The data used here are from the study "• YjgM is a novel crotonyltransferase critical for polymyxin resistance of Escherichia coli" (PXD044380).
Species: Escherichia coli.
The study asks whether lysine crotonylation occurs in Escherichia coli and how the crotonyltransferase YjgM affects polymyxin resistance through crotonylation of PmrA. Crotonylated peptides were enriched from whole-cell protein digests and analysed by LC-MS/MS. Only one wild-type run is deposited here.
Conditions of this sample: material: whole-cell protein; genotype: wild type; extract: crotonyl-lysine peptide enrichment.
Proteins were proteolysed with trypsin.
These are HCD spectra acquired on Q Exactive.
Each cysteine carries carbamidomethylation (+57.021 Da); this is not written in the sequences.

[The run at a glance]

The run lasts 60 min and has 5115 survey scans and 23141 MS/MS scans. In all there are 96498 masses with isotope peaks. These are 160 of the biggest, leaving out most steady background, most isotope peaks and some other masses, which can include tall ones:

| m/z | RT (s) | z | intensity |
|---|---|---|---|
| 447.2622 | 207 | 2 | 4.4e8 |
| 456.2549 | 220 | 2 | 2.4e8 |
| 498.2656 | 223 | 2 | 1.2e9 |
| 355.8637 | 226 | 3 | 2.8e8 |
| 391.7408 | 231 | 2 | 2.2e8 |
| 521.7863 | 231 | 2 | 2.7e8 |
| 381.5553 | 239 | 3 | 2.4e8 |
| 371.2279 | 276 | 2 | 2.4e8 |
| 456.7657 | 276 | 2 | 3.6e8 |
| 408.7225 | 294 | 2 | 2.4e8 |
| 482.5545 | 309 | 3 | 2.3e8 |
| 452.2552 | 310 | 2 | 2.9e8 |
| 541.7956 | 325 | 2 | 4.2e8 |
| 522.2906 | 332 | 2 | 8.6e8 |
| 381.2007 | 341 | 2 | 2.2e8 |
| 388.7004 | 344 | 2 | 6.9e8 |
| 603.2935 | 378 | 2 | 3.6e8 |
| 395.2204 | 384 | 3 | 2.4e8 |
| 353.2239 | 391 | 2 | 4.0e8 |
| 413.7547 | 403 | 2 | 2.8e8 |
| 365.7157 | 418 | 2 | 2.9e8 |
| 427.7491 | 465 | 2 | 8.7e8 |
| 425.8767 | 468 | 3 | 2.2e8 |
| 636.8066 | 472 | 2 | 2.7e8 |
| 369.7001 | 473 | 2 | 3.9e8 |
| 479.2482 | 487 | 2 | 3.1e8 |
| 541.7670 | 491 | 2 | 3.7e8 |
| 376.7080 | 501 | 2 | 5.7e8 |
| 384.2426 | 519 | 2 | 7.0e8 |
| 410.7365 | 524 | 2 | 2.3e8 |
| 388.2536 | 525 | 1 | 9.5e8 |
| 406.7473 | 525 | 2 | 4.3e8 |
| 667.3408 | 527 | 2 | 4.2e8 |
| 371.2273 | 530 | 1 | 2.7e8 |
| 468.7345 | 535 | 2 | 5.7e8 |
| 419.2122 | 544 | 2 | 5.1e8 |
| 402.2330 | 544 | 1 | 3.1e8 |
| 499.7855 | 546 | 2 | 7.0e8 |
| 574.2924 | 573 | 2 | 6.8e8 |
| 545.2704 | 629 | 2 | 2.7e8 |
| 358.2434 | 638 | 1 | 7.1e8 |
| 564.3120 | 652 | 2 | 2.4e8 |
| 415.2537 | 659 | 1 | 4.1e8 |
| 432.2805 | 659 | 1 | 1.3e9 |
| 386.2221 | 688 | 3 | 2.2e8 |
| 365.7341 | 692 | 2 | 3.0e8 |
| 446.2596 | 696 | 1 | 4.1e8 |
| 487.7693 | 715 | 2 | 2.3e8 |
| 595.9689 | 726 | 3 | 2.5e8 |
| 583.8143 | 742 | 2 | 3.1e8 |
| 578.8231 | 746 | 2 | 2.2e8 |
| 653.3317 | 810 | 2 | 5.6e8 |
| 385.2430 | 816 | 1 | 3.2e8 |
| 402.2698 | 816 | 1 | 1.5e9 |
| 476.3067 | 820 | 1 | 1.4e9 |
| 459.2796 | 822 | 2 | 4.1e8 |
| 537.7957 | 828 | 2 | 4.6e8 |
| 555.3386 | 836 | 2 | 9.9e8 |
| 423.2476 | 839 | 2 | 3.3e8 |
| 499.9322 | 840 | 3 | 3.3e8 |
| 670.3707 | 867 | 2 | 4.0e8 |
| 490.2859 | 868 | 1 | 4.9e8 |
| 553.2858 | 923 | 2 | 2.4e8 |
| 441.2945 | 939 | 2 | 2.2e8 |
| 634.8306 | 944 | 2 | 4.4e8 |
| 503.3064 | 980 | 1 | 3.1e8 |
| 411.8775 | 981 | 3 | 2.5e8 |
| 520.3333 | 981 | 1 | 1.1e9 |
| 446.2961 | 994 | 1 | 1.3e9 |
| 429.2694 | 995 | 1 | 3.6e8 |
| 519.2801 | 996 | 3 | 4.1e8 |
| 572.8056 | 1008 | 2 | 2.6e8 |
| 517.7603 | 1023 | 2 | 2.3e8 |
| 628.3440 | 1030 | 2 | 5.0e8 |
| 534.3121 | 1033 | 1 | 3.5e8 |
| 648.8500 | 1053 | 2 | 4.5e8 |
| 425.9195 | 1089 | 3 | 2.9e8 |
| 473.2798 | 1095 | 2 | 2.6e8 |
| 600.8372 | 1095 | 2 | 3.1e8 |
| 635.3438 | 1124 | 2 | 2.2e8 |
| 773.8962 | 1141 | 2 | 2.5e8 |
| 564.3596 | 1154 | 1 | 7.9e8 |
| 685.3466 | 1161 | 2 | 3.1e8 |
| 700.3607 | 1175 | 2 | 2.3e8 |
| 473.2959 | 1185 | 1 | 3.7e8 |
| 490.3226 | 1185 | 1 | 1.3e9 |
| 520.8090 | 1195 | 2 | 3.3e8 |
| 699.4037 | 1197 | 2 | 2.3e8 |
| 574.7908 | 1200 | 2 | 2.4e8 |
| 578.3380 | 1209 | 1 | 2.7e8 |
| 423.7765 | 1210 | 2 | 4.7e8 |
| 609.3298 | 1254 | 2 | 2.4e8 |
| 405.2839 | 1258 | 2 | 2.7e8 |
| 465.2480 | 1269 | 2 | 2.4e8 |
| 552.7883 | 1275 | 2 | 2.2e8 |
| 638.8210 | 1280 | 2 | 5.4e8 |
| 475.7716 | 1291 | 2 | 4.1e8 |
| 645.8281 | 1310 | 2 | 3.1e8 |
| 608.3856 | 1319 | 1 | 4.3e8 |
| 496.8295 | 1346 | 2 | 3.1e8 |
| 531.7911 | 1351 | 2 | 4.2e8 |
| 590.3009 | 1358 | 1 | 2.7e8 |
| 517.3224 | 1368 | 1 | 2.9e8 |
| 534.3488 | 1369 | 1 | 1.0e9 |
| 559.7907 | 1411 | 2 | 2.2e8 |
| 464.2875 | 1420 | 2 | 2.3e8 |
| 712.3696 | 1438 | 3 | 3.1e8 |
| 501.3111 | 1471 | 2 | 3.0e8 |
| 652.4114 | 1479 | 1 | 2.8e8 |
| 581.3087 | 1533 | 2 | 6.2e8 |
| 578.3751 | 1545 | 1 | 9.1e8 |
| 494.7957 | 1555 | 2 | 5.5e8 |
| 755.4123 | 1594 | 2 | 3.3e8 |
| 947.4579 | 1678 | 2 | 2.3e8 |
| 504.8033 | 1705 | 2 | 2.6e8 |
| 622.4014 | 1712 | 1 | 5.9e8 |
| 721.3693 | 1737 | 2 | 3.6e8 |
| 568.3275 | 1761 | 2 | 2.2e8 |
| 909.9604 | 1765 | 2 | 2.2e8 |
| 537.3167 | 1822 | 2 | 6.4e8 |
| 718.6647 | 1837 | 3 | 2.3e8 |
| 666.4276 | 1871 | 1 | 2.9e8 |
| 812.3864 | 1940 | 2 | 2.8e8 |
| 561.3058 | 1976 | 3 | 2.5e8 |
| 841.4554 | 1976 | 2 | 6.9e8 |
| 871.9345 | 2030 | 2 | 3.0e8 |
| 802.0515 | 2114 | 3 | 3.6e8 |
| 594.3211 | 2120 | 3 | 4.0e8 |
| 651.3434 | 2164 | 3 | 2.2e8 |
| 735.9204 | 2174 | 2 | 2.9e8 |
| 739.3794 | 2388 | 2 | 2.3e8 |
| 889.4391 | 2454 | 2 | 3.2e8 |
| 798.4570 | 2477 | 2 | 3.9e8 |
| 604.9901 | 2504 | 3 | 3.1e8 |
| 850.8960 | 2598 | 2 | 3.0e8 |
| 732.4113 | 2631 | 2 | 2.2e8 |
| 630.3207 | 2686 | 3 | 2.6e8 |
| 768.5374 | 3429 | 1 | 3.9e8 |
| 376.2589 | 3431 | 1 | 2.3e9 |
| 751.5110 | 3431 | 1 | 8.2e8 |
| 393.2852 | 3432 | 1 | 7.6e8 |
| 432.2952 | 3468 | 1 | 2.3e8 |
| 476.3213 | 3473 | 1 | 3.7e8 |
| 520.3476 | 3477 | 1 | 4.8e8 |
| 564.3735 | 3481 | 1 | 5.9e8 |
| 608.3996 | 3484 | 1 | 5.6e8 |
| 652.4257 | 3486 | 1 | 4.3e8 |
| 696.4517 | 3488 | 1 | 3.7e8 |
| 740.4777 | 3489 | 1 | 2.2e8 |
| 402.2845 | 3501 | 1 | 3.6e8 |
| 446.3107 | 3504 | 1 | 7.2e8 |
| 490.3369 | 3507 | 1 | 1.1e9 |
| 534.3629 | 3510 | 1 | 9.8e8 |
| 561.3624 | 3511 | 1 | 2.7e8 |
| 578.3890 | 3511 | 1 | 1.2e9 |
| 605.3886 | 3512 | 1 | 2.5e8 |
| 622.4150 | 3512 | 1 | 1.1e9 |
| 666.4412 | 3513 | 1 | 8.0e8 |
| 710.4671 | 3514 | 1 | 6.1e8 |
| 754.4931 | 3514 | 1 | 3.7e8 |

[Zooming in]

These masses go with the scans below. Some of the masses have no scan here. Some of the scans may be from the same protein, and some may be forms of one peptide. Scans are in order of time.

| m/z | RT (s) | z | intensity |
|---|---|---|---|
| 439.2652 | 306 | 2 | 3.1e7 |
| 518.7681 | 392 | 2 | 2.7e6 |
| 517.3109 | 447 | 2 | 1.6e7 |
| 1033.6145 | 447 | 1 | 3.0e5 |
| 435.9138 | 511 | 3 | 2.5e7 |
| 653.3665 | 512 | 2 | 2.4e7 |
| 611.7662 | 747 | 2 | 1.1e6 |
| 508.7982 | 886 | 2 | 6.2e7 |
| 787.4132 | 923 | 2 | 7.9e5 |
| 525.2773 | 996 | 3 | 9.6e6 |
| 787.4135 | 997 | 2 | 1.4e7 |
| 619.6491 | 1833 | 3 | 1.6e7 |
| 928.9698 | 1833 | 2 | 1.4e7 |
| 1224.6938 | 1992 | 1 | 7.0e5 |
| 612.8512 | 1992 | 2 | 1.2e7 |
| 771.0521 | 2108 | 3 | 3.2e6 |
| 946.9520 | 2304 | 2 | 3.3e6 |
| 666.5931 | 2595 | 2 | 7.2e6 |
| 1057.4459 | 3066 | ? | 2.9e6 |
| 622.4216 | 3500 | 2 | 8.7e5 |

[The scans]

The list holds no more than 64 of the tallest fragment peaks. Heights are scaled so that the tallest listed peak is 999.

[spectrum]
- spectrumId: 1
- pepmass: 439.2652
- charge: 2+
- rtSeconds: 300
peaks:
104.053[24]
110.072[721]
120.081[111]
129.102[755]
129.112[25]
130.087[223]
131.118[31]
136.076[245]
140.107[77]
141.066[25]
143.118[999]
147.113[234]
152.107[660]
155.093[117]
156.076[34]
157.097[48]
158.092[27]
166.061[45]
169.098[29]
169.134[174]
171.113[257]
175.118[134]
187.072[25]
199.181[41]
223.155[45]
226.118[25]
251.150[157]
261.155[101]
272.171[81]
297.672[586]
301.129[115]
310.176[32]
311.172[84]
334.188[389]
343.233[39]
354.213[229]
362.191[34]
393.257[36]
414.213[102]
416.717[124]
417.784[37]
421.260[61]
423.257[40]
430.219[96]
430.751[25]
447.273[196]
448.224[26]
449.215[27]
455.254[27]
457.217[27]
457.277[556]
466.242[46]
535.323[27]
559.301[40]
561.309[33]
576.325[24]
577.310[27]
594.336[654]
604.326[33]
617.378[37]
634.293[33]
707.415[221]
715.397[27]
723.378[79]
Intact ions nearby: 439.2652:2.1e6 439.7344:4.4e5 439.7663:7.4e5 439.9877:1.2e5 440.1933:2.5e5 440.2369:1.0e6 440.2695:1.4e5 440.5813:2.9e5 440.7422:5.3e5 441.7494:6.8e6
Peak labels:
immonium H: 110.072
y1-H2O: 129.102
y1-NH3: 130.087
a2: 143.118
y1: 147.113
b2: 171.113
internal IH-CO: 223.155
internal IH: 251.150
y2: 261.155
y4^2+: 297.672
internal K[Crotonyl]N: 311.172
internal HK[Crotonyl]: 334.188
y5^2+: 354.213
b4: 421.260
precursor-NH3^2+: 430.751
internal IHK[Crotonyl]: 447.273
y3: 457.277
y4-H2O: 576.325
y4-NH3: 577.310
y4: 594.336
b5: 617.378
y5: 707.415
Call: GLIHK[Crotonyl]NK, almost certain
Source protein: Small ribosomal subunit protein bS20 (rpsT, P0A7U9)

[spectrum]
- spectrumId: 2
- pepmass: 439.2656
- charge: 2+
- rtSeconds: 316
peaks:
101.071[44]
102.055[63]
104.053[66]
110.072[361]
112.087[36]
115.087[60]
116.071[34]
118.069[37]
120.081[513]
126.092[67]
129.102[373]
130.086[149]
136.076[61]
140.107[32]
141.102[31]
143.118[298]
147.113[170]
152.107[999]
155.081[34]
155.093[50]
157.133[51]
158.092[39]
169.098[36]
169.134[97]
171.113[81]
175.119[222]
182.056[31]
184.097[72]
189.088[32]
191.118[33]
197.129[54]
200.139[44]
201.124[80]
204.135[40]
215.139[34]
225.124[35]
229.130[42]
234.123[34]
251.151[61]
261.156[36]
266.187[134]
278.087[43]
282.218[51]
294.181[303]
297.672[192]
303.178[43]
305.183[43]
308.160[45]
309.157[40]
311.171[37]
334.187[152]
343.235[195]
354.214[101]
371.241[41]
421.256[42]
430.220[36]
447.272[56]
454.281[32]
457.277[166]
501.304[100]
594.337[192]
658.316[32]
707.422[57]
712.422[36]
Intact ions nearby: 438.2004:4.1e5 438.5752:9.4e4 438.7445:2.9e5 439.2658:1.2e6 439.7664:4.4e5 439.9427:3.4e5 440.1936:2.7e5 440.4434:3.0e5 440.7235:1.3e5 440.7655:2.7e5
Same precursor as scan 1 and at about the same time. The peaks in common include that scan's b4, y1, y2, y3, y4, y4^2+, y5 and y5^2+.
Peak labels:
immonium H: 110.072
y1-H2O: 129.102
y1-NH3: 130.086
a2: 143.118
y1: 147.113
b2: 171.113
y2: 261.156
b3-H2O: 266.187
y4^2+: 297.672
y5^2+: 354.214
b4: 421.256
internal IHK[Crotonyl]: 447.272
y3: 457.277
y4: 594.337
y5: 707.422
Call: GLIHK[Crotonyl]NK, almost certain
Source protein: Small ribosomal subunit protein bS20 (rpsT, P0A7U9)

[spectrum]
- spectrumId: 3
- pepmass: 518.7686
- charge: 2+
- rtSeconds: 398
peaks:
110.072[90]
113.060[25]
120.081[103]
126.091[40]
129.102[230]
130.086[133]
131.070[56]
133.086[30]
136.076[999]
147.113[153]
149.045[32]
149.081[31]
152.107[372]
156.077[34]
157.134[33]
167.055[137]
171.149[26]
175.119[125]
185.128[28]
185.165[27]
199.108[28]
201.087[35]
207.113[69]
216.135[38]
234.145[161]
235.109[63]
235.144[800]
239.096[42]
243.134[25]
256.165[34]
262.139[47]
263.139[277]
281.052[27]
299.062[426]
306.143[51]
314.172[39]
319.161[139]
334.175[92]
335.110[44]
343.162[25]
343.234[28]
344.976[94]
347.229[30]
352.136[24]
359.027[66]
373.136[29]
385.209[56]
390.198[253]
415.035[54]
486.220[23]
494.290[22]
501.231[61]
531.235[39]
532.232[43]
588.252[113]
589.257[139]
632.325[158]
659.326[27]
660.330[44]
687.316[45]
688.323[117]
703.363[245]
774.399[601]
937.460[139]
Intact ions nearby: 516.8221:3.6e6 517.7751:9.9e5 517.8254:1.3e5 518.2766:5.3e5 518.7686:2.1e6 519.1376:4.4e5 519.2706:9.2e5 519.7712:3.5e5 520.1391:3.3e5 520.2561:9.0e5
Peak labels:
y1-H2O: 129.102
y1-NH3: 130.086
immonium Y: 136.076
y1: 147.113
internal AI-CO: 157.134
internal AI: 185.128
internal EA: 201.087
internal YA-CO: 207.113
internal YA: 235.109
a2: 235.144
internal IE: 243.134
internal AAI: 256.165
y2: 262.139
b2: 263.139
internal YAA: 306.143
internal AIE: 314.172
y3: 319.161
b3: 334.175
internal EAGD: 373.136
internal AAIE: 385.209
y4: 390.198
y5-H2O: 501.231
y6: 632.325
y7: 703.363
y8: 774.399
y9: 937.460
Call: VYAAIEAGDK, almost certain
Source protein: Small ribosomal subunit protein bS20 (rpsT, P0A7U9)

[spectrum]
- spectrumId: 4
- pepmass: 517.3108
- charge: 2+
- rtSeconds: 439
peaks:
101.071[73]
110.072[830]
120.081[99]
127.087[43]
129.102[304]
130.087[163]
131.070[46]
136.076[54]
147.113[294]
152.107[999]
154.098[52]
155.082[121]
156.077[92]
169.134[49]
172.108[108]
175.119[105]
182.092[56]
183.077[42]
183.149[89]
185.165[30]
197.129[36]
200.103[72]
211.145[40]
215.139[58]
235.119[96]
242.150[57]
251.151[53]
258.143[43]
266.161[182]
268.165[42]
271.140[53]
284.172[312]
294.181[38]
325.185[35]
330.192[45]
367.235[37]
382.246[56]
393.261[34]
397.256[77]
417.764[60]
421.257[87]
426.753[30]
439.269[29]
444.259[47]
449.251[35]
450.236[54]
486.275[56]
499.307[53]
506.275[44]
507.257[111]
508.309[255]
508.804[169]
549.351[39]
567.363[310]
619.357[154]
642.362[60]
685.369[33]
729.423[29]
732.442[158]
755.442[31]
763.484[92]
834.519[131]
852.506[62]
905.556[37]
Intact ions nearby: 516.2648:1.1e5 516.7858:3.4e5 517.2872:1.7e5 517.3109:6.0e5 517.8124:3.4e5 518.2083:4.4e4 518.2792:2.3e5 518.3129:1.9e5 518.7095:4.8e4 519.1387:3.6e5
Peak labels:
a1: 101.071
immonium H: 110.072
y1-H2O: 129.102
y1-NH3: 130.087
y1: 147.113
a2: 172.108
b2-H2O: 182.092
b2-NH3: 183.077
b2: 200.103
internal IH: 251.151
y2-H2O: 266.161
internal AK[Crotonyl]: 268.165
b3: 271.140
y2: 284.172
internal AK[Crotonyl]G: 325.185
internal K[Crotonyl]GL: 367.235
y6^2+: 382.246
y3: 397.256
y7^2+: 417.764
internal GLIH: 421.257
b8^2+: 444.259
b4-H2O: 449.251
b4-NH3: 450.236
b5-H2O: 506.275
b5-NH3: 507.257
precursor-H2O^2+: 508.309
y5: 567.363
b6-H2O: 619.357
b7-H2O: 732.442
y6: 763.484
y7: 834.519
y8: 905.556
Call: QAAK[Crotonyl]GLIHK, almost certain
Source protein: Small ribosomal subunit protein bS20 (rpsT, P0A7U9)

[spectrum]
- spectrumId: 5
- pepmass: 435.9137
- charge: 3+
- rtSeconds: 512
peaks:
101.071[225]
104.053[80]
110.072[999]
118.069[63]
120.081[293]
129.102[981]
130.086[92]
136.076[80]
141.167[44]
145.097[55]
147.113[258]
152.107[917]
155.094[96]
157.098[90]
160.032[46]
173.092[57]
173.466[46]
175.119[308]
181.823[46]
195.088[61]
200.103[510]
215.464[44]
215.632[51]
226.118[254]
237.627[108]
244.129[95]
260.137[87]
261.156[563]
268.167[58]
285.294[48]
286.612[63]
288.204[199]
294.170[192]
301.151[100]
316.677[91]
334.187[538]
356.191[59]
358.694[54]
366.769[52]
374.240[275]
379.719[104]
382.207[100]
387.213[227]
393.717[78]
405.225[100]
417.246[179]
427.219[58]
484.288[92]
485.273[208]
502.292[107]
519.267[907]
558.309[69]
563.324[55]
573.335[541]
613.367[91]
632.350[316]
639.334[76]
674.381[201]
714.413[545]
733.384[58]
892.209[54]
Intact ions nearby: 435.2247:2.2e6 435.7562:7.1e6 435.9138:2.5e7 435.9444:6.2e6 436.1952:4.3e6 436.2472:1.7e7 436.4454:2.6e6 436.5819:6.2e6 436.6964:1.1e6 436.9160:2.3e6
Peak labels:
immonium Q: 101.071
immonium H: 110.072
y1-H2O: 129.102
y1-NH3: 130.086
internal TA-CO: 145.097
y1: 147.113
internal TA: 173.092
internal AQ: 200.103
y2-NH3: 244.129
b4^2+: 260.137
y2: 261.156
internal K[Crotonyl]A: 268.167
internal TAQ: 301.151
b5^2+: 316.677
b2: 334.187
internal QIN: 356.191
b6-NH3^2+: 358.694
y3: 374.240
internal K[Crotonyl]AN: 382.207
b3-H2O: 387.213
b7-H2O^2+: 393.717
b3: 405.225
y4-H2O: 484.288
y4-NH3: 485.273
y4: 502.292
b4: 519.267
y5: 573.335
b5: 632.350
y6: 674.381
Call: HK[Crotonyl]ANLTAQINK, almost certain
Source protein: Small ribosomal subunit protein bS20 (rpsT, P0A7U9)

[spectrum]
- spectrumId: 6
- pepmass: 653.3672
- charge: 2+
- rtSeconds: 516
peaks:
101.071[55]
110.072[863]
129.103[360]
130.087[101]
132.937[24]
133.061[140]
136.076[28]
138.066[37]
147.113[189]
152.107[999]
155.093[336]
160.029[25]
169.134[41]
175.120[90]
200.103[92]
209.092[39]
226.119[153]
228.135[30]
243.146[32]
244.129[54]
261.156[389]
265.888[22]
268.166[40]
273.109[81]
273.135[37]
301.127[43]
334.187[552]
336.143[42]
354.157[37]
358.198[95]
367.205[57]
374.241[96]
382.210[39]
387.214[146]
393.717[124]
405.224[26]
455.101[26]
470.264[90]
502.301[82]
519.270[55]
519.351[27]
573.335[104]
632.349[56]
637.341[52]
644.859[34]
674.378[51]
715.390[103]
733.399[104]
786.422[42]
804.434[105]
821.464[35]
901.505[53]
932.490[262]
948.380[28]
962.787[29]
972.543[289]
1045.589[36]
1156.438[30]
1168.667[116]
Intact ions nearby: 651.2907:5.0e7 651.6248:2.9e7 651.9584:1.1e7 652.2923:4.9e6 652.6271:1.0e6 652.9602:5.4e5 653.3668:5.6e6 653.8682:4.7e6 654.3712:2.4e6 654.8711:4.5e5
The same neutral mass as scan 5, at another charge and at about the same time. The peaks in common include scan 5's b4, b5, y1, y2, y3, y4, y5 and y6.
Peak labels:
immonium Q: 101.071
immonium H: 110.072
y1-H2O: 129.103
y1-NH3: 130.087
y1: 147.113
internal AQ: 200.103
internal NL: 228.135
y2-H2O: 243.146
y2-NH3: 244.129
y2: 261.156
internal K[Crotonyl]A: 268.166
b2: 334.187
b6-H2O^2+: 358.198
b6^2+: 367.205
y3: 374.241
internal K[Crotonyl]AN: 382.210
b3-H2O: 387.214
b7-H2O^2+: 393.717
b3: 405.224
y4: 502.301
b4: 519.270
y5: 573.335
b5: 632.349
precursor-NH3^2+: 644.859
y6: 674.378
b6-H2O: 715.390
b6: 733.399
b7-H2O: 786.422
b7: 804.434
y8: 901.505
b8: 932.490
y9: 972.543
b9: 1045.589
y10: 1168.667
Call: HK[Crotonyl]ANLTAQINK, almost certain
Source protein: Small ribosomal subunit protein bS20 (rpsT, P0A7U9)

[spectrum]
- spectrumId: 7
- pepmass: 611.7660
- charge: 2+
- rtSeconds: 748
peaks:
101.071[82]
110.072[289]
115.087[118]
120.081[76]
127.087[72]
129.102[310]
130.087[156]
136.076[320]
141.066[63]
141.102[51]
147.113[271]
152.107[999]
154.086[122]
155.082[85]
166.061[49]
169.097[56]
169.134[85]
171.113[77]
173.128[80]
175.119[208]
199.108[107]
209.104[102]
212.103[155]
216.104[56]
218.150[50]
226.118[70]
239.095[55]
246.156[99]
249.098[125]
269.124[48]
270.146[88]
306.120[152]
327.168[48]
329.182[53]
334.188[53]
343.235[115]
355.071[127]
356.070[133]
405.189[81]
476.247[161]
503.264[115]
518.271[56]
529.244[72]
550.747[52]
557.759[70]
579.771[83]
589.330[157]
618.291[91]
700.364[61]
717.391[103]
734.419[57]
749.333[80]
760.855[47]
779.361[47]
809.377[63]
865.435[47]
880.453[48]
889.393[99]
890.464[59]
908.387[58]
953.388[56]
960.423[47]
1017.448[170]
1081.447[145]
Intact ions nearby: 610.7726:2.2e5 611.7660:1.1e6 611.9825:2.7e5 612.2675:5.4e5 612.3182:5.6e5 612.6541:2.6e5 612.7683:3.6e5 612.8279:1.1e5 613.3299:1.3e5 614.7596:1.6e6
Peak labels: none
Call: none found

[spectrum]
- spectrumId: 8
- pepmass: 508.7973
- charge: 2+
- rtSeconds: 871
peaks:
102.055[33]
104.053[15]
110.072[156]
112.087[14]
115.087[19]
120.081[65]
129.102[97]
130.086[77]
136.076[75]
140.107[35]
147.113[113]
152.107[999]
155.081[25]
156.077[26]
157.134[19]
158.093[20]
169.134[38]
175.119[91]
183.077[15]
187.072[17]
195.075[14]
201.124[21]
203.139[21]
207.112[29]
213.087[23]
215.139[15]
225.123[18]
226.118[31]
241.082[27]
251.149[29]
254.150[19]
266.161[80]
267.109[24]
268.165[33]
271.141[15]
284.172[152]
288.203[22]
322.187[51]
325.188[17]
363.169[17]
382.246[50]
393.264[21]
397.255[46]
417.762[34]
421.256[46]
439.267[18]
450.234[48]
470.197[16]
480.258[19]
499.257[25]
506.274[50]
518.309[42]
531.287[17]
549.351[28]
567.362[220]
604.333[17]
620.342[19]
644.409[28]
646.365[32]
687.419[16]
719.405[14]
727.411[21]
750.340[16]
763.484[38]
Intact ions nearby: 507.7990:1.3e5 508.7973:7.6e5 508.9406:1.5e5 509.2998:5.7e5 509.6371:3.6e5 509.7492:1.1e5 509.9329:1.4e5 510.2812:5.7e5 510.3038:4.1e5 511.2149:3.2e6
Compared with scan 4, the neutral mass is about 17.03 Da lighter. Recurring here: scan 4's y1, y2, y3, y5, y6, y6^2+ and y7^2+. Moved by the same mass: scan 4's b2 to 183.077.
Peak labels:
immonium H: 110.072
y1-H2O: 129.102
y1-NH3: 130.086
y1: 147.113
a2: 155.081
b2: 183.077
a3: 226.118
y2-H2O: 266.161
y2: 284.172
internal AK[Crotonyl]G: 325.188
y6^2+: 382.246
y3: 397.255
y7^2+: 417.762
internal GLIH: 421.256
b4: 450.234
y5: 567.362
b6: 620.342
y6: 763.484
Call: [Gln->pyro-Glu]-QAAK[Crotonyl]GLIHK, almost certain
Source protein: Small ribosomal subunit protein bS20 (rpsT, P0A7U9)

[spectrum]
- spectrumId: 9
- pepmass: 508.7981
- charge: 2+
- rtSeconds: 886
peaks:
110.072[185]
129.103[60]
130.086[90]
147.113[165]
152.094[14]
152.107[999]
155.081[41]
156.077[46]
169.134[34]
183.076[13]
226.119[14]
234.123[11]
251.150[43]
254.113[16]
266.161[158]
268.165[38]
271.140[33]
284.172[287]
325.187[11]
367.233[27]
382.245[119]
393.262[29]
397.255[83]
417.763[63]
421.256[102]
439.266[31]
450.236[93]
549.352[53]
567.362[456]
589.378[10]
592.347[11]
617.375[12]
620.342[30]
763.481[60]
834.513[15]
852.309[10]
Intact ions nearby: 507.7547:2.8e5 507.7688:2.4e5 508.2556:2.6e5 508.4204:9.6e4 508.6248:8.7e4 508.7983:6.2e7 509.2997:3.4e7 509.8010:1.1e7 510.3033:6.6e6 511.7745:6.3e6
The same precursor as scan 8 and at about the same time. The peaks in common include that scan's b6, y1, y2, y3, y5, y6, y6^2+ and y7^2+.
Peak labels:
immonium H: 110.072
y1-H2O: 129.103
y1-NH3: 130.086
y1: 147.113
a2: 155.081
b2: 183.076
a3: 226.119
internal IH: 251.150
b3: 254.113
y2-H2O: 266.161
internal AK[Crotonyl]: 268.165
y2: 284.172
internal AK[Crotonyl]G: 325.187
internal K[Crotonyl]GL: 367.233
y6^2+: 382.245
y3: 397.255
y7^2+: 417.763
internal GLIH: 421.256
b4: 450.236
y5: 567.362
a6: 592.347
b6: 620.342
y6: 763.481
y7: 834.513
Call: [Gln->pyro-Glu]-QAAK[Crotonyl]GLIHK, almost certain
Source protein: Small ribosomal subunit protein bS20 (rpsT, P0A7U9)

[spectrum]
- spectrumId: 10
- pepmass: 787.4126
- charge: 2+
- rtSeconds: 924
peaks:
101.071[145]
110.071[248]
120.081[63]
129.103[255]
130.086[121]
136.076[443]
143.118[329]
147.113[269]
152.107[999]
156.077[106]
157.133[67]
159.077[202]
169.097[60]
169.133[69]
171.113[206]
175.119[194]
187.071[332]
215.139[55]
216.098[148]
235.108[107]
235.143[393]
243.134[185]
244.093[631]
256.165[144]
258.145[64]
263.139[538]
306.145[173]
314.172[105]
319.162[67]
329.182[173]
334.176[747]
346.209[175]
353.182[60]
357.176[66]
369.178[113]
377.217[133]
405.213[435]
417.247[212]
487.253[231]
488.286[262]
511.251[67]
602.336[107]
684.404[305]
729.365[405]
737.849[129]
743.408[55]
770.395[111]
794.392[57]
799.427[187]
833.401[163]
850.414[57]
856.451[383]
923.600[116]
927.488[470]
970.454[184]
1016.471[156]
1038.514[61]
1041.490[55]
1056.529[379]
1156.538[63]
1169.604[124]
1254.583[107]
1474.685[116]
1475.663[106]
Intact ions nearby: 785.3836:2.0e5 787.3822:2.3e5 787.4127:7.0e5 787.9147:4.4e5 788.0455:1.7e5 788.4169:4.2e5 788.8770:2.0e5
Relative to scan 3, this peptide measures about 537.29 Da heavier. The peaks in common include scan 3's b2, b3 and y1. Moved by the same mass: that scan's y2 to 799.427 (y7 here), y3 to 856.451 (y8 here), y4 to 927.488 (y9 here), y6 to 1169.604 (y11 here).
Peak labels:
immonium Q: 101.071
y1-H2O: 129.103
y1-NH3: 130.086
immonium Y: 136.076
y1: 147.113
internal IE-CO: 215.139
internal YA: 235.108
a2: 235.143
internal IE: 243.134
internal AGD: 244.093
internal AAI: 256.165
y2-NH3: 258.145
b2: 263.139
internal YAA: 306.145
internal AIE: 314.172
y3-NH3: 329.182
b3: 334.176
y3: 346.209
internal GDK[Crotonyl]: 369.178
a4: 377.217
b4: 405.213
y4: 417.247
y5: 488.286
y6: 684.404
y14-NH3^2+: 729.365
y7: 799.427
y8: 856.451
y9: 927.488
y10-H2O: 1038.514
y10: 1056.529
y11: 1169.604
Call: VYAAIEAGDK[Crotonyl]AAAQK, almost certain
Source protein: Small ribosomal subunit protein bS20 (rpsT, P0A7U9)

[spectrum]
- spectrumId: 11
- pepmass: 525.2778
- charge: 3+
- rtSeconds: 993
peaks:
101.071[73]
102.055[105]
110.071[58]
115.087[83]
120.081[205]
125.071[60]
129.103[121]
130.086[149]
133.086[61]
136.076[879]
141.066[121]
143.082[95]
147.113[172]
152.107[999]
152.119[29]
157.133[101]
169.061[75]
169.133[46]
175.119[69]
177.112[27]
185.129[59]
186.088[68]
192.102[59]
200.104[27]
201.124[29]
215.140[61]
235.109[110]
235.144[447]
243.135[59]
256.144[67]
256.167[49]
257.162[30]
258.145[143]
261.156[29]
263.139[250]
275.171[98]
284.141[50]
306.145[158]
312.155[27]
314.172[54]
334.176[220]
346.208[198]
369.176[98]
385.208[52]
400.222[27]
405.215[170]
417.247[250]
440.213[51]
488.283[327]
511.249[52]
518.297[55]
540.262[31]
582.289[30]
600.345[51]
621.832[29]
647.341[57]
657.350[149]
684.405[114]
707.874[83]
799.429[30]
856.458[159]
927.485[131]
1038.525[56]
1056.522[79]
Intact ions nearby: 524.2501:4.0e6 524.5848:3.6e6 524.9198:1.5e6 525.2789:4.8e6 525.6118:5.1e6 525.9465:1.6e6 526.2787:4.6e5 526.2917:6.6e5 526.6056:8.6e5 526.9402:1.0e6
Same neutral mass as scan 10, at another charge. The peaks in common include scan 10's y3, y4, y5, y6, y7, y8, y9 and y10.
Peak labels:
immonium Q: 101.071
immonium E: 102.055
internal AA-CO: 115.087
y1-H2O: 129.103
y1-NH3: 130.086
immonium Y: 136.076
internal AA: 143.082
y1: 147.113
internal AI-CO: 157.133
internal AI: 185.129
internal AQ: 200.104
internal IE-CO: 215.140
internal YA: 235.109
a2: 235.144
internal IE: 243.135
internal AAI: 256.167
y2-H2O: 257.162
y2-NH3: 258.145
b2: 263.139
y2: 275.171
internal YAA: 306.145
internal DK[Crotonyl]: 312.155
internal AIE: 314.172
b3: 334.176
y3: 346.208
internal GDK[Crotonyl]: 369.176
internal AAIE: 385.208
y7^2+: 400.222
b4: 405.215
y4: 417.247
internal AGDK[Crotonyl]: 440.213
y5: 488.283
b5: 518.297
b6: 647.341
y6: 684.405
y7: 799.429
y8: 856.458
y9: 927.485
y10-H2O: 1038.525
y10: 1056.522
Call: VYAAIEAGDK[Crotonyl]AAAQK, almost certain
Source protein: Small ribosomal subunit protein bS20 (rpsT, P0A7U9)

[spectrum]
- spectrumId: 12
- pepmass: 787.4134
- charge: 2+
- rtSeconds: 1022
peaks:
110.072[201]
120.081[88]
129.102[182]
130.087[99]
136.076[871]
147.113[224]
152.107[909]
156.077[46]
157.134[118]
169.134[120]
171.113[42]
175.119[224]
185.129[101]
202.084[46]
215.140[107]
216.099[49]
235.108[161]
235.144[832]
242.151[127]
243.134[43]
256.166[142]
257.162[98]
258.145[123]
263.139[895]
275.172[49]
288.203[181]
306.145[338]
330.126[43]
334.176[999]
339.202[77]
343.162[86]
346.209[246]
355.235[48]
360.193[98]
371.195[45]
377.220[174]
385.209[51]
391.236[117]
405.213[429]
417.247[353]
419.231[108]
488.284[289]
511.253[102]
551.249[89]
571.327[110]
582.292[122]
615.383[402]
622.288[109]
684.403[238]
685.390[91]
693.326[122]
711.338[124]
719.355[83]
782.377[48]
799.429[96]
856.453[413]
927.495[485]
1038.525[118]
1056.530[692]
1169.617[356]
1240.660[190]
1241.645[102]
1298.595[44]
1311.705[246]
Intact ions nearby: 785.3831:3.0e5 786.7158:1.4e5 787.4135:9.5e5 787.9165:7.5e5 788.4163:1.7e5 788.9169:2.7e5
Same neutral mass as scan 11, at another charge and at about the same time. Recurring here: that scan's y3, y4, y5, y6, y7, y8, y9 and y10.
Peak labels:
y1-H2O: 129.102
y1-NH3: 130.087
immonium Y: 136.076
y1: 147.113
internal AI-CO: 157.134
internal AI: 185.129
internal IE-CO: 215.140
internal YA: 235.108
a2: 235.144
internal IE: 243.134
internal AAI: 256.166
y2-H2O: 257.162
y2-NH3: 258.145
b2: 263.139
y2: 275.172
internal YAA: 306.145
b3: 334.176
internal K[Crotonyl]AA: 339.202
y3: 346.209
internal IEAG: 371.195
a4: 377.220
internal AAIE: 385.209
b4: 405.213
y4: 417.247
internal YAAI: 419.231
y5: 488.284
y6: 684.403
y7: 799.429
y8: 856.453
y9: 927.495
y10-H2O: 1038.525
y10: 1056.530
y11: 1169.617
y12: 1240.660
y13: 1311.705
Call: VYAAIEAGDK[Crotonyl]AAAQK, almost certain
Source protein: Small ribosomal subunit protein bS20 (rpsT, P0A7U9)

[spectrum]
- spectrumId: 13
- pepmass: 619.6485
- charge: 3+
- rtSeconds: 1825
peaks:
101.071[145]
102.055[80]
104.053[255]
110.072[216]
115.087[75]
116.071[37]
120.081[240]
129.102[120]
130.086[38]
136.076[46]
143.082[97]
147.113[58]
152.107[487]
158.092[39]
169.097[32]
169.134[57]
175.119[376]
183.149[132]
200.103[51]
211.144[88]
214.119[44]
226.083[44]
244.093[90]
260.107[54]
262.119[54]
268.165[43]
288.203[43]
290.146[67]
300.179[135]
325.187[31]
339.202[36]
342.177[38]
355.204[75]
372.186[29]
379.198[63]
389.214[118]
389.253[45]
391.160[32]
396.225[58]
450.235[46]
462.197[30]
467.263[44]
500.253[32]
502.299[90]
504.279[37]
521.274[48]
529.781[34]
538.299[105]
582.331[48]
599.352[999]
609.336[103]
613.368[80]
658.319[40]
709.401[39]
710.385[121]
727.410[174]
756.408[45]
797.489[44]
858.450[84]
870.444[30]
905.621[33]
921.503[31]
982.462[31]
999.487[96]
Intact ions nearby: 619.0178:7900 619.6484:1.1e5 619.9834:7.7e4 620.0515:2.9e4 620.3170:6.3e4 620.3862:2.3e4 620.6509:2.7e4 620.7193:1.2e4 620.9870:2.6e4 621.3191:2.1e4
Peak labels:
immonium Q: 101.071
immonium E: 102.055
immonium M: 104.053
a2: 115.087
immonium F: 120.081
b2: 143.082
y1-NH3: 158.092
y1: 175.119
internal PI-CO: 183.149
internal AQ: 200.103
internal PI: 211.144
b3: 214.119
internal NE-H2O: 226.083
internal NE: 244.093
internal MQ: 260.107
internal FN: 262.119
internal K[Crotonyl]A: 268.165
y2: 290.146
y5^2+: 300.179
internal QK[Crotonyl]: 325.187
internal QPI: 339.202
b4: 342.177
y6-H2O^2+: 355.204
y3-NH3: 372.186
y3: 389.214
internal FNE: 391.160
internal AQK[Crotonyl]: 396.225
internal AFNE: 462.197
internal AAQK[Crotonyl]: 467.263
b9^2+: 500.253
y4: 502.299
b5-NH3: 521.274
b5: 538.299
y5-NH3: 582.331
y5: 599.352
b6: 609.336
y6-H2O: 709.401
y6-NH3: 710.385
y6: 727.410
b7: 756.408
y7: 858.450
b8: 870.444
b9-NH3: 982.462
b9: 999.487
Call: AAAQK[Crotonyl]AFNEMQPIVDR, almost certain
Source protein: Small ribosomal subunit protein bS20 (rpsT, P0A7U9)

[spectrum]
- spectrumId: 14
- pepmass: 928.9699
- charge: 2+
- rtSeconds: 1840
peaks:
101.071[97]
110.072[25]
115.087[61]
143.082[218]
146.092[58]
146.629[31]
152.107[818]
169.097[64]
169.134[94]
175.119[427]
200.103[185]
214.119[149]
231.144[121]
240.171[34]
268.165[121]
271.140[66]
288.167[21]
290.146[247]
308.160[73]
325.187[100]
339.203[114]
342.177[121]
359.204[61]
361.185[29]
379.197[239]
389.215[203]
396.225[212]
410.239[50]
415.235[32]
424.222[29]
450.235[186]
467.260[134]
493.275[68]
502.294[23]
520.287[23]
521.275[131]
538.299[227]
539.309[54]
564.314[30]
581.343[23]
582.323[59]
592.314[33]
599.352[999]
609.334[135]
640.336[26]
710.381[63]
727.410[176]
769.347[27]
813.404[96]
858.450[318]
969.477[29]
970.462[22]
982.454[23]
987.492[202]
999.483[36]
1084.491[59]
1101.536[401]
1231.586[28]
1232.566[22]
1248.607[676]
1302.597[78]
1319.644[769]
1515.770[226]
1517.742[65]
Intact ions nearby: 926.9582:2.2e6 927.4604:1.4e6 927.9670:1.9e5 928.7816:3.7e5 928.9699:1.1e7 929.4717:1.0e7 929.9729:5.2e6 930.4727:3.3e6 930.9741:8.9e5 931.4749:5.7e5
Same neutral mass as scan 13, at another charge and at about the same time. Recurring here: that scan's b9, y1, y2, y3, y4, y5, y6 and y7.
Peak labels:
immonium Q: 101.071
a2: 115.087
b2: 143.082
y1: 175.119
internal AQ: 200.103
b3: 214.119
internal K[Crotonyl]A-CO: 240.171
internal K[Crotonyl]A: 268.165
internal AAQ: 271.140
y2: 290.146
internal QK[Crotonyl]: 325.187
internal QPI: 339.203
b4: 342.177
y3: 389.215
internal AQK[Crotonyl]: 396.225
internal K[Crotonyl]AF: 415.235
internal AAQK[Crotonyl]: 467.260
y4: 502.294
b5-H2O: 520.287
b5-NH3: 521.275
b5: 538.299
y5-H2O: 581.343
y5-NH3: 582.323
b6-NH3: 592.314
y5: 599.352
b6: 609.334
y6-NH3: 710.381
y6: 727.410
y13-H2O^2+: 813.404
y7: 858.450
y8-H2O: 969.477
y8-NH3: 970.462
b9-NH3: 982.454
y8: 987.492
b9: 999.483
y9: 1101.536
y10-NH3: 1231.586
y10: 1248.607
y11: 1319.644
y12: 1515.770
Call: AAAQK[Crotonyl]AFNEMQPIVDR, almost certain
Source protein: Small ribosomal subunit protein bS20 (rpsT, P0A7U9)

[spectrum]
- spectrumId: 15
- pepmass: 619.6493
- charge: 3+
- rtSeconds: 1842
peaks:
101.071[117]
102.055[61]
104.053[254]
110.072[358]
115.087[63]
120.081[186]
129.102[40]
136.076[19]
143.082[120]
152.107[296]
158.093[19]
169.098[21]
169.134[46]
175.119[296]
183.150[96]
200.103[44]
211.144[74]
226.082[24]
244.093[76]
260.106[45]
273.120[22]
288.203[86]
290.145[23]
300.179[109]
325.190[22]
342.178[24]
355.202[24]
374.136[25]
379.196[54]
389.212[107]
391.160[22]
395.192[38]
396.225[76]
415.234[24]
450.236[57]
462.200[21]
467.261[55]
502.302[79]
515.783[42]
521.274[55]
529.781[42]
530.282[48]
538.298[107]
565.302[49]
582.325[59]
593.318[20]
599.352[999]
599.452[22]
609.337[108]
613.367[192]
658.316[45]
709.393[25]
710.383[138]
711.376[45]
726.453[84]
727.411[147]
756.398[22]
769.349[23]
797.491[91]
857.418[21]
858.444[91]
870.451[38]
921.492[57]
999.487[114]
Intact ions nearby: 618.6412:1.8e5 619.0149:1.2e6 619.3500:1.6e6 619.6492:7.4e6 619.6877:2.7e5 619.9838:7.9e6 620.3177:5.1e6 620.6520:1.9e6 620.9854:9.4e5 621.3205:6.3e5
Same neutral mass as scan 14, in a different charge state and at about the same time. Shared peaks include scan 14's b9, y1, y2, y3, y4, y5, y6 and y7.
Peak labels:
immonium Q: 101.071
immonium E: 102.055
immonium M: 104.053
a2: 115.087
immonium F: 120.081
b2: 143.082
y1-NH3: 158.093
y1: 175.119
internal PI-CO: 183.150
internal AQ: 200.103
internal PI: 211.144
internal NE-H2O: 226.082
internal NE: 244.093
internal MQ: 260.106
y2-NH3: 273.120
y2: 290.145
y5^2+: 300.179
internal QK[Crotonyl]: 325.190
b4: 342.178
y6-H2O^2+: 355.202
y3: 389.212
internal FNE: 391.160
internal AQK[Crotonyl]: 396.225
internal K[Crotonyl]AF: 415.234
internal AFNE: 462.200
internal AAQK[Crotonyl]: 467.261
y4: 502.302
b5-NH3: 521.274
b5: 538.298
y5-NH3: 582.325
y5: 599.352
b6: 609.337
y6-H2O: 709.393
y6-NH3: 710.383
y6: 727.411
b7: 756.398
y7: 858.444
b8: 870.451
b9: 999.487
Call: AAAQK[Crotonyl]AFNEMQPIVDR, almost certain
Source protein: Small ribosomal subunit protein bS20 (rpsT, P0A7U9)
Probably mixed in: GVIHWVSAAHALPVEIR/3 at m/z 619.02, with y2 288.203, b5 593.318, y5 613.367, y6 726.453, y7 797.491, b9 921.492

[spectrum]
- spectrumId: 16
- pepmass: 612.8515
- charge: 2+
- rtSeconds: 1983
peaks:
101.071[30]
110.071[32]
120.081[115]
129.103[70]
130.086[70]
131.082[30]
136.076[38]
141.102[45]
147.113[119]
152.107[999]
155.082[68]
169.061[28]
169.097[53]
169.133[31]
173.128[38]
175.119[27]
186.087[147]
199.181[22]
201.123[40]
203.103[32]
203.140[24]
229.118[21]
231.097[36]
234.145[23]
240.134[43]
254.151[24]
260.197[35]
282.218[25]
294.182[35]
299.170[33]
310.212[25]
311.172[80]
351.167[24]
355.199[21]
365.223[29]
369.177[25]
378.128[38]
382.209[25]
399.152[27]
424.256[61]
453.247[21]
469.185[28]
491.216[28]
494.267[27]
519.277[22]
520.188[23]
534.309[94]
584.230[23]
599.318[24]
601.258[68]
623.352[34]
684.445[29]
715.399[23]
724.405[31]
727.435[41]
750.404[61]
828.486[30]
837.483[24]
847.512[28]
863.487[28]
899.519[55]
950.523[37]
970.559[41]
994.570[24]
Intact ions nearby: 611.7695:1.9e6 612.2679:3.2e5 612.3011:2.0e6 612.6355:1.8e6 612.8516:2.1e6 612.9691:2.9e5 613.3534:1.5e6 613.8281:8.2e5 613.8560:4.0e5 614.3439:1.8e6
Peak labels:
immonium Q: 101.071
b2-NH3: 169.061
b2: 186.087
y2: 203.140
b3: 299.170
b4-H2O: 382.209
b5-H2O: 453.247
b6: 599.318
Call: ANLTAQINK[Crotonyl]LA, highly likely
Source protein: Small ribosomal subunit protein bS20 (rpsT, P0A7U9)

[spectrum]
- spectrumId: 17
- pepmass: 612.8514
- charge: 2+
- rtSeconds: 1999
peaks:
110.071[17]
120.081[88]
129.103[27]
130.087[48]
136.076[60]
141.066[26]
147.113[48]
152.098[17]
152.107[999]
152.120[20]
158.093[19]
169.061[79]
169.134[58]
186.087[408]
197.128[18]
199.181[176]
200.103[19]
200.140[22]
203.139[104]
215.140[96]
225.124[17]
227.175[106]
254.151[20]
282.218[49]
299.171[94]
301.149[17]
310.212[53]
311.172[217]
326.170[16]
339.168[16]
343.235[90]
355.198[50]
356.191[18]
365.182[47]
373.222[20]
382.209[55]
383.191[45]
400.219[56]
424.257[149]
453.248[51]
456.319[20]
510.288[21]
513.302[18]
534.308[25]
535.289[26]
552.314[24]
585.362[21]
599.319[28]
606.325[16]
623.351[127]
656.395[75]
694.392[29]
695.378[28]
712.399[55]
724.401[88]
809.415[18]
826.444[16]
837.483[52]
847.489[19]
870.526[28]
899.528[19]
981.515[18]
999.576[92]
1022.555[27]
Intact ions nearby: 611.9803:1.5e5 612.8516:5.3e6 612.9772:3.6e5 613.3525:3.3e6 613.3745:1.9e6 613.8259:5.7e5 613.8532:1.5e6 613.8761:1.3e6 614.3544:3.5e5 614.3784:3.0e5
The same precursor as scan 16 and at about the same time. The peaks in common include that scan's b2, b3, b6 and y2.
Peak labels:
a2: 158.093
b2-NH3: 169.061
b2: 186.087
y2: 203.139
b3: 299.171
internal TAQ: 301.149
internal QIN: 356.191
b4-H2O: 382.209
b4-NH3: 383.191
b4: 400.219
internal INK[Crotonyl]: 424.257
b5-H2O: 453.248
y4: 513.302
internal QINK[Crotonyl]: 552.314
b6: 599.319
b7-H2O: 694.392
b7-NH3: 695.378
b7: 712.399
b8-NH3: 809.415
b8: 826.444
b9: 1022.555
Call: ANLTAQINK[Crotonyl]LA, almost certain
Source protein: Small ribosomal subunit protein bS20 (rpsT, P0A7U9)

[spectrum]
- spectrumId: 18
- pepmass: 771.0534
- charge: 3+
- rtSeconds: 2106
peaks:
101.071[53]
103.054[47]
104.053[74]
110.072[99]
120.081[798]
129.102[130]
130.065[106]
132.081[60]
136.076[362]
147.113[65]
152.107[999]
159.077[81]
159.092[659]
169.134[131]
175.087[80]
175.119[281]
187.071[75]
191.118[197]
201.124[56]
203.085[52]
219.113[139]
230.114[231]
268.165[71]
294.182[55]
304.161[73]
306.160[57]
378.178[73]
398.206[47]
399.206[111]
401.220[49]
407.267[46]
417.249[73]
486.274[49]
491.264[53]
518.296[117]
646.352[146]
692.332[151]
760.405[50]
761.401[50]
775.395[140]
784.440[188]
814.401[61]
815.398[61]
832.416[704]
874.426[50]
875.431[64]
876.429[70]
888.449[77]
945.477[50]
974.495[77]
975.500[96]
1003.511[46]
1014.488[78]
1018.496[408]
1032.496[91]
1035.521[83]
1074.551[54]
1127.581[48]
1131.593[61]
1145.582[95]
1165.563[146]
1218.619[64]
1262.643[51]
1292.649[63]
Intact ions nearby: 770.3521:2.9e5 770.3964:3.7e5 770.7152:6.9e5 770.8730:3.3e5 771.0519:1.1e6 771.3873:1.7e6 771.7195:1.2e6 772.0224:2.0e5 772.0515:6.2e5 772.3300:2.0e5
Peak labels:
immonium Q: 101.071
immonium F: 120.081
internal GE-CO: 159.077
immonium W: 159.092
y1: 175.119
internal GE: 187.071
a2: 191.118
internal SL: 201.124
b2: 219.113
internal QT: 230.114
y2: 304.161
b4-NH3: 401.220
y3: 417.249
y4: 518.296
y5: 646.352
y6: 775.395
y7-H2O: 814.401
y7-NH3: 815.398
y7: 832.416
b8: 945.477
b9-H2O: 1014.488
y8: 1018.496
b9: 1032.496
b10-H2O: 1127.581
b10: 1145.582
y9: 1165.563
b11: 1292.649
Call: AFAKTDK[Crotonyl]DSLFWGEQTIER via the M+1 peak, about even; else AFAK[Crotonyl]TDKDSLFWGEQTIER via the M+1 peak, about even
Source protein: Uncharacterized protein YccJ (yccJ, P0AB16)

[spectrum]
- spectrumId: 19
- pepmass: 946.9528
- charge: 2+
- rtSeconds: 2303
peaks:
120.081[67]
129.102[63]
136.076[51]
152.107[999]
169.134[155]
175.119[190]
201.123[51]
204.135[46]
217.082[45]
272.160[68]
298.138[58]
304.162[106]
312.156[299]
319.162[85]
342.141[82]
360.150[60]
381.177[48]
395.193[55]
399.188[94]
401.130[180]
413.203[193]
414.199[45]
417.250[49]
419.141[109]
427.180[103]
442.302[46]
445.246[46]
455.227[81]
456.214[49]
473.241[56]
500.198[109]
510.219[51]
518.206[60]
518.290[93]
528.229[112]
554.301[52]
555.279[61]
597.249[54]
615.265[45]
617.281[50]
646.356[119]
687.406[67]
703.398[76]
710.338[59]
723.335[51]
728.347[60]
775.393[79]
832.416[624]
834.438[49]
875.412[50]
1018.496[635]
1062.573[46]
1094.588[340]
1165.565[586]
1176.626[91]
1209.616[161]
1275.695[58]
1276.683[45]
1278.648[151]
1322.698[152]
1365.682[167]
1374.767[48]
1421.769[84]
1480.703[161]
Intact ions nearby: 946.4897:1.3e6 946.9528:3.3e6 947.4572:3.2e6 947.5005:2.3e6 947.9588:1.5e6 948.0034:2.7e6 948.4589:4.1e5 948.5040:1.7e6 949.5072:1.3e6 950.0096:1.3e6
Peak labels:
immonium F: 120.081
y1: 175.119
internal SL: 201.123
b2: 217.082
y2: 304.162
internal DK[Crotonyl]: 312.156
internal K[Crotonyl]DS-H2O: 381.177
b3-H2O: 395.193
internal K[Crotonyl]DS: 399.188
b3: 413.203
y3: 417.250
internal DK[Crotonyl]D: 427.180
b4-H2O: 510.219
y4: 518.290
b4: 528.229
b5-H2O: 597.249
b5: 615.265
y5: 646.356
b6-H2O: 710.338
b6: 728.347
y6: 775.393
y7: 832.416
b7: 875.412
y8: 1018.496
y9: 1165.565
y10: 1278.648
y11: 1365.682
y12: 1480.703
Call: TDK[Crotonyl]DSLFWGEQTIER, almost certain
Source protein: Uncharacterized protein YccJ (yccJ, P0AB16)

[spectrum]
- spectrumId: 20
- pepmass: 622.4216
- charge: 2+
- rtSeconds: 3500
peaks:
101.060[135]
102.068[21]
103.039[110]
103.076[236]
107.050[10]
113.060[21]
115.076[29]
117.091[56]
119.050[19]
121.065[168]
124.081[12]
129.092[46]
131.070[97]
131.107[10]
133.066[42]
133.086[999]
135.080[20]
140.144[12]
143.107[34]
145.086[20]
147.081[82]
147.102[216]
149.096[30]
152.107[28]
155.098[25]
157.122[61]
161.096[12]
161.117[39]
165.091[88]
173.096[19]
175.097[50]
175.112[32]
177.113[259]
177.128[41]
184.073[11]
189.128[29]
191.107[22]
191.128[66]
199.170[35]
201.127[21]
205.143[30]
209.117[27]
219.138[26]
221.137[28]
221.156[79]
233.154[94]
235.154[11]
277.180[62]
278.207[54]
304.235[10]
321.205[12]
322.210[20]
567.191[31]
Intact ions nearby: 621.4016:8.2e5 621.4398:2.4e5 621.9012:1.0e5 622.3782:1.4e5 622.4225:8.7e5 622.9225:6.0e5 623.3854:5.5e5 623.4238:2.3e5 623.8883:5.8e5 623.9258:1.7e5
Peak labels: none
Call: not identified

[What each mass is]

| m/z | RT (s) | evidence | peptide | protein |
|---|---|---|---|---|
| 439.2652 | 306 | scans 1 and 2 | GLIHK[Crotonyl]NK | rpsT |
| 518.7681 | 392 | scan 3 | VYAAIEAGDK | rpsT |
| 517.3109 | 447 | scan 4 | QAAK[Crotonyl]GLIHK | rpsT |
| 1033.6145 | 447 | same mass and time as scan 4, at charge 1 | QAAK[Crotonyl]GLIHK | rpsT |
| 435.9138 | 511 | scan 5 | HK[Crotonyl]ANLTAQINK | rpsT |
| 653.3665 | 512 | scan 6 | HK[Crotonyl]ANLTAQINK | rpsT |
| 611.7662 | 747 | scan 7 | unknown | - |
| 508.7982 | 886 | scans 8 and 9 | [Gln->pyro-Glu]-QAAK[Crotonyl]GLIHK | rpsT |
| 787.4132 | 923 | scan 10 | VYAAIEAGDK[Crotonyl]AAAQK | rpsT |
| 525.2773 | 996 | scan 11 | VYAAIEAGDK[Crotonyl]AAAQK | rpsT |
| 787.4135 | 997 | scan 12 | VYAAIEAGDK[Crotonyl]AAAQK | rpsT |
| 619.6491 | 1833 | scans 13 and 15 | AAAQK[Crotonyl]AFNEMQPIVDR | rpsT |
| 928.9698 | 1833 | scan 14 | AAAQK[Crotonyl]AFNEMQPIVDR | rpsT |
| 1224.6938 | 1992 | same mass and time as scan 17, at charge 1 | ANLTAQINK[Crotonyl]LA | rpsT |
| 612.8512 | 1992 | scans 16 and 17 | ANLTAQINK[Crotonyl]LA | rpsT |
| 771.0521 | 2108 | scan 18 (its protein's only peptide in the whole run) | AFAKTDK[Crotonyl]DSLFWGEQTIER via the M+1 peak (site uncertain) | yccJ (rests on one peptide) |
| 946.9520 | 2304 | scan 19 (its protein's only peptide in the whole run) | TDK[Crotonyl]DSLFWGEQTIER | yccJ (rests on one peptide) |
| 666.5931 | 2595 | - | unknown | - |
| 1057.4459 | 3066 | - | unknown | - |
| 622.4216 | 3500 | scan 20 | unknown | - |

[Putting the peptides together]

- Scans 1, 2, 3, 4, 5, 6, 8, 9, 10, 11, 12, 13, 14, 15, 16 and 17: 7 peptides of Small ribosomal subunit protein bS20 (rpsT, P0A7U9). These scans cover residues 35-71 and 75-87 of its 87 residues.
- Scans 18 and 19: 2 peptides of Uncharacterized protein YccJ (yccJ, P0AB16). These scans cover residues 54-72 of its 75 residues.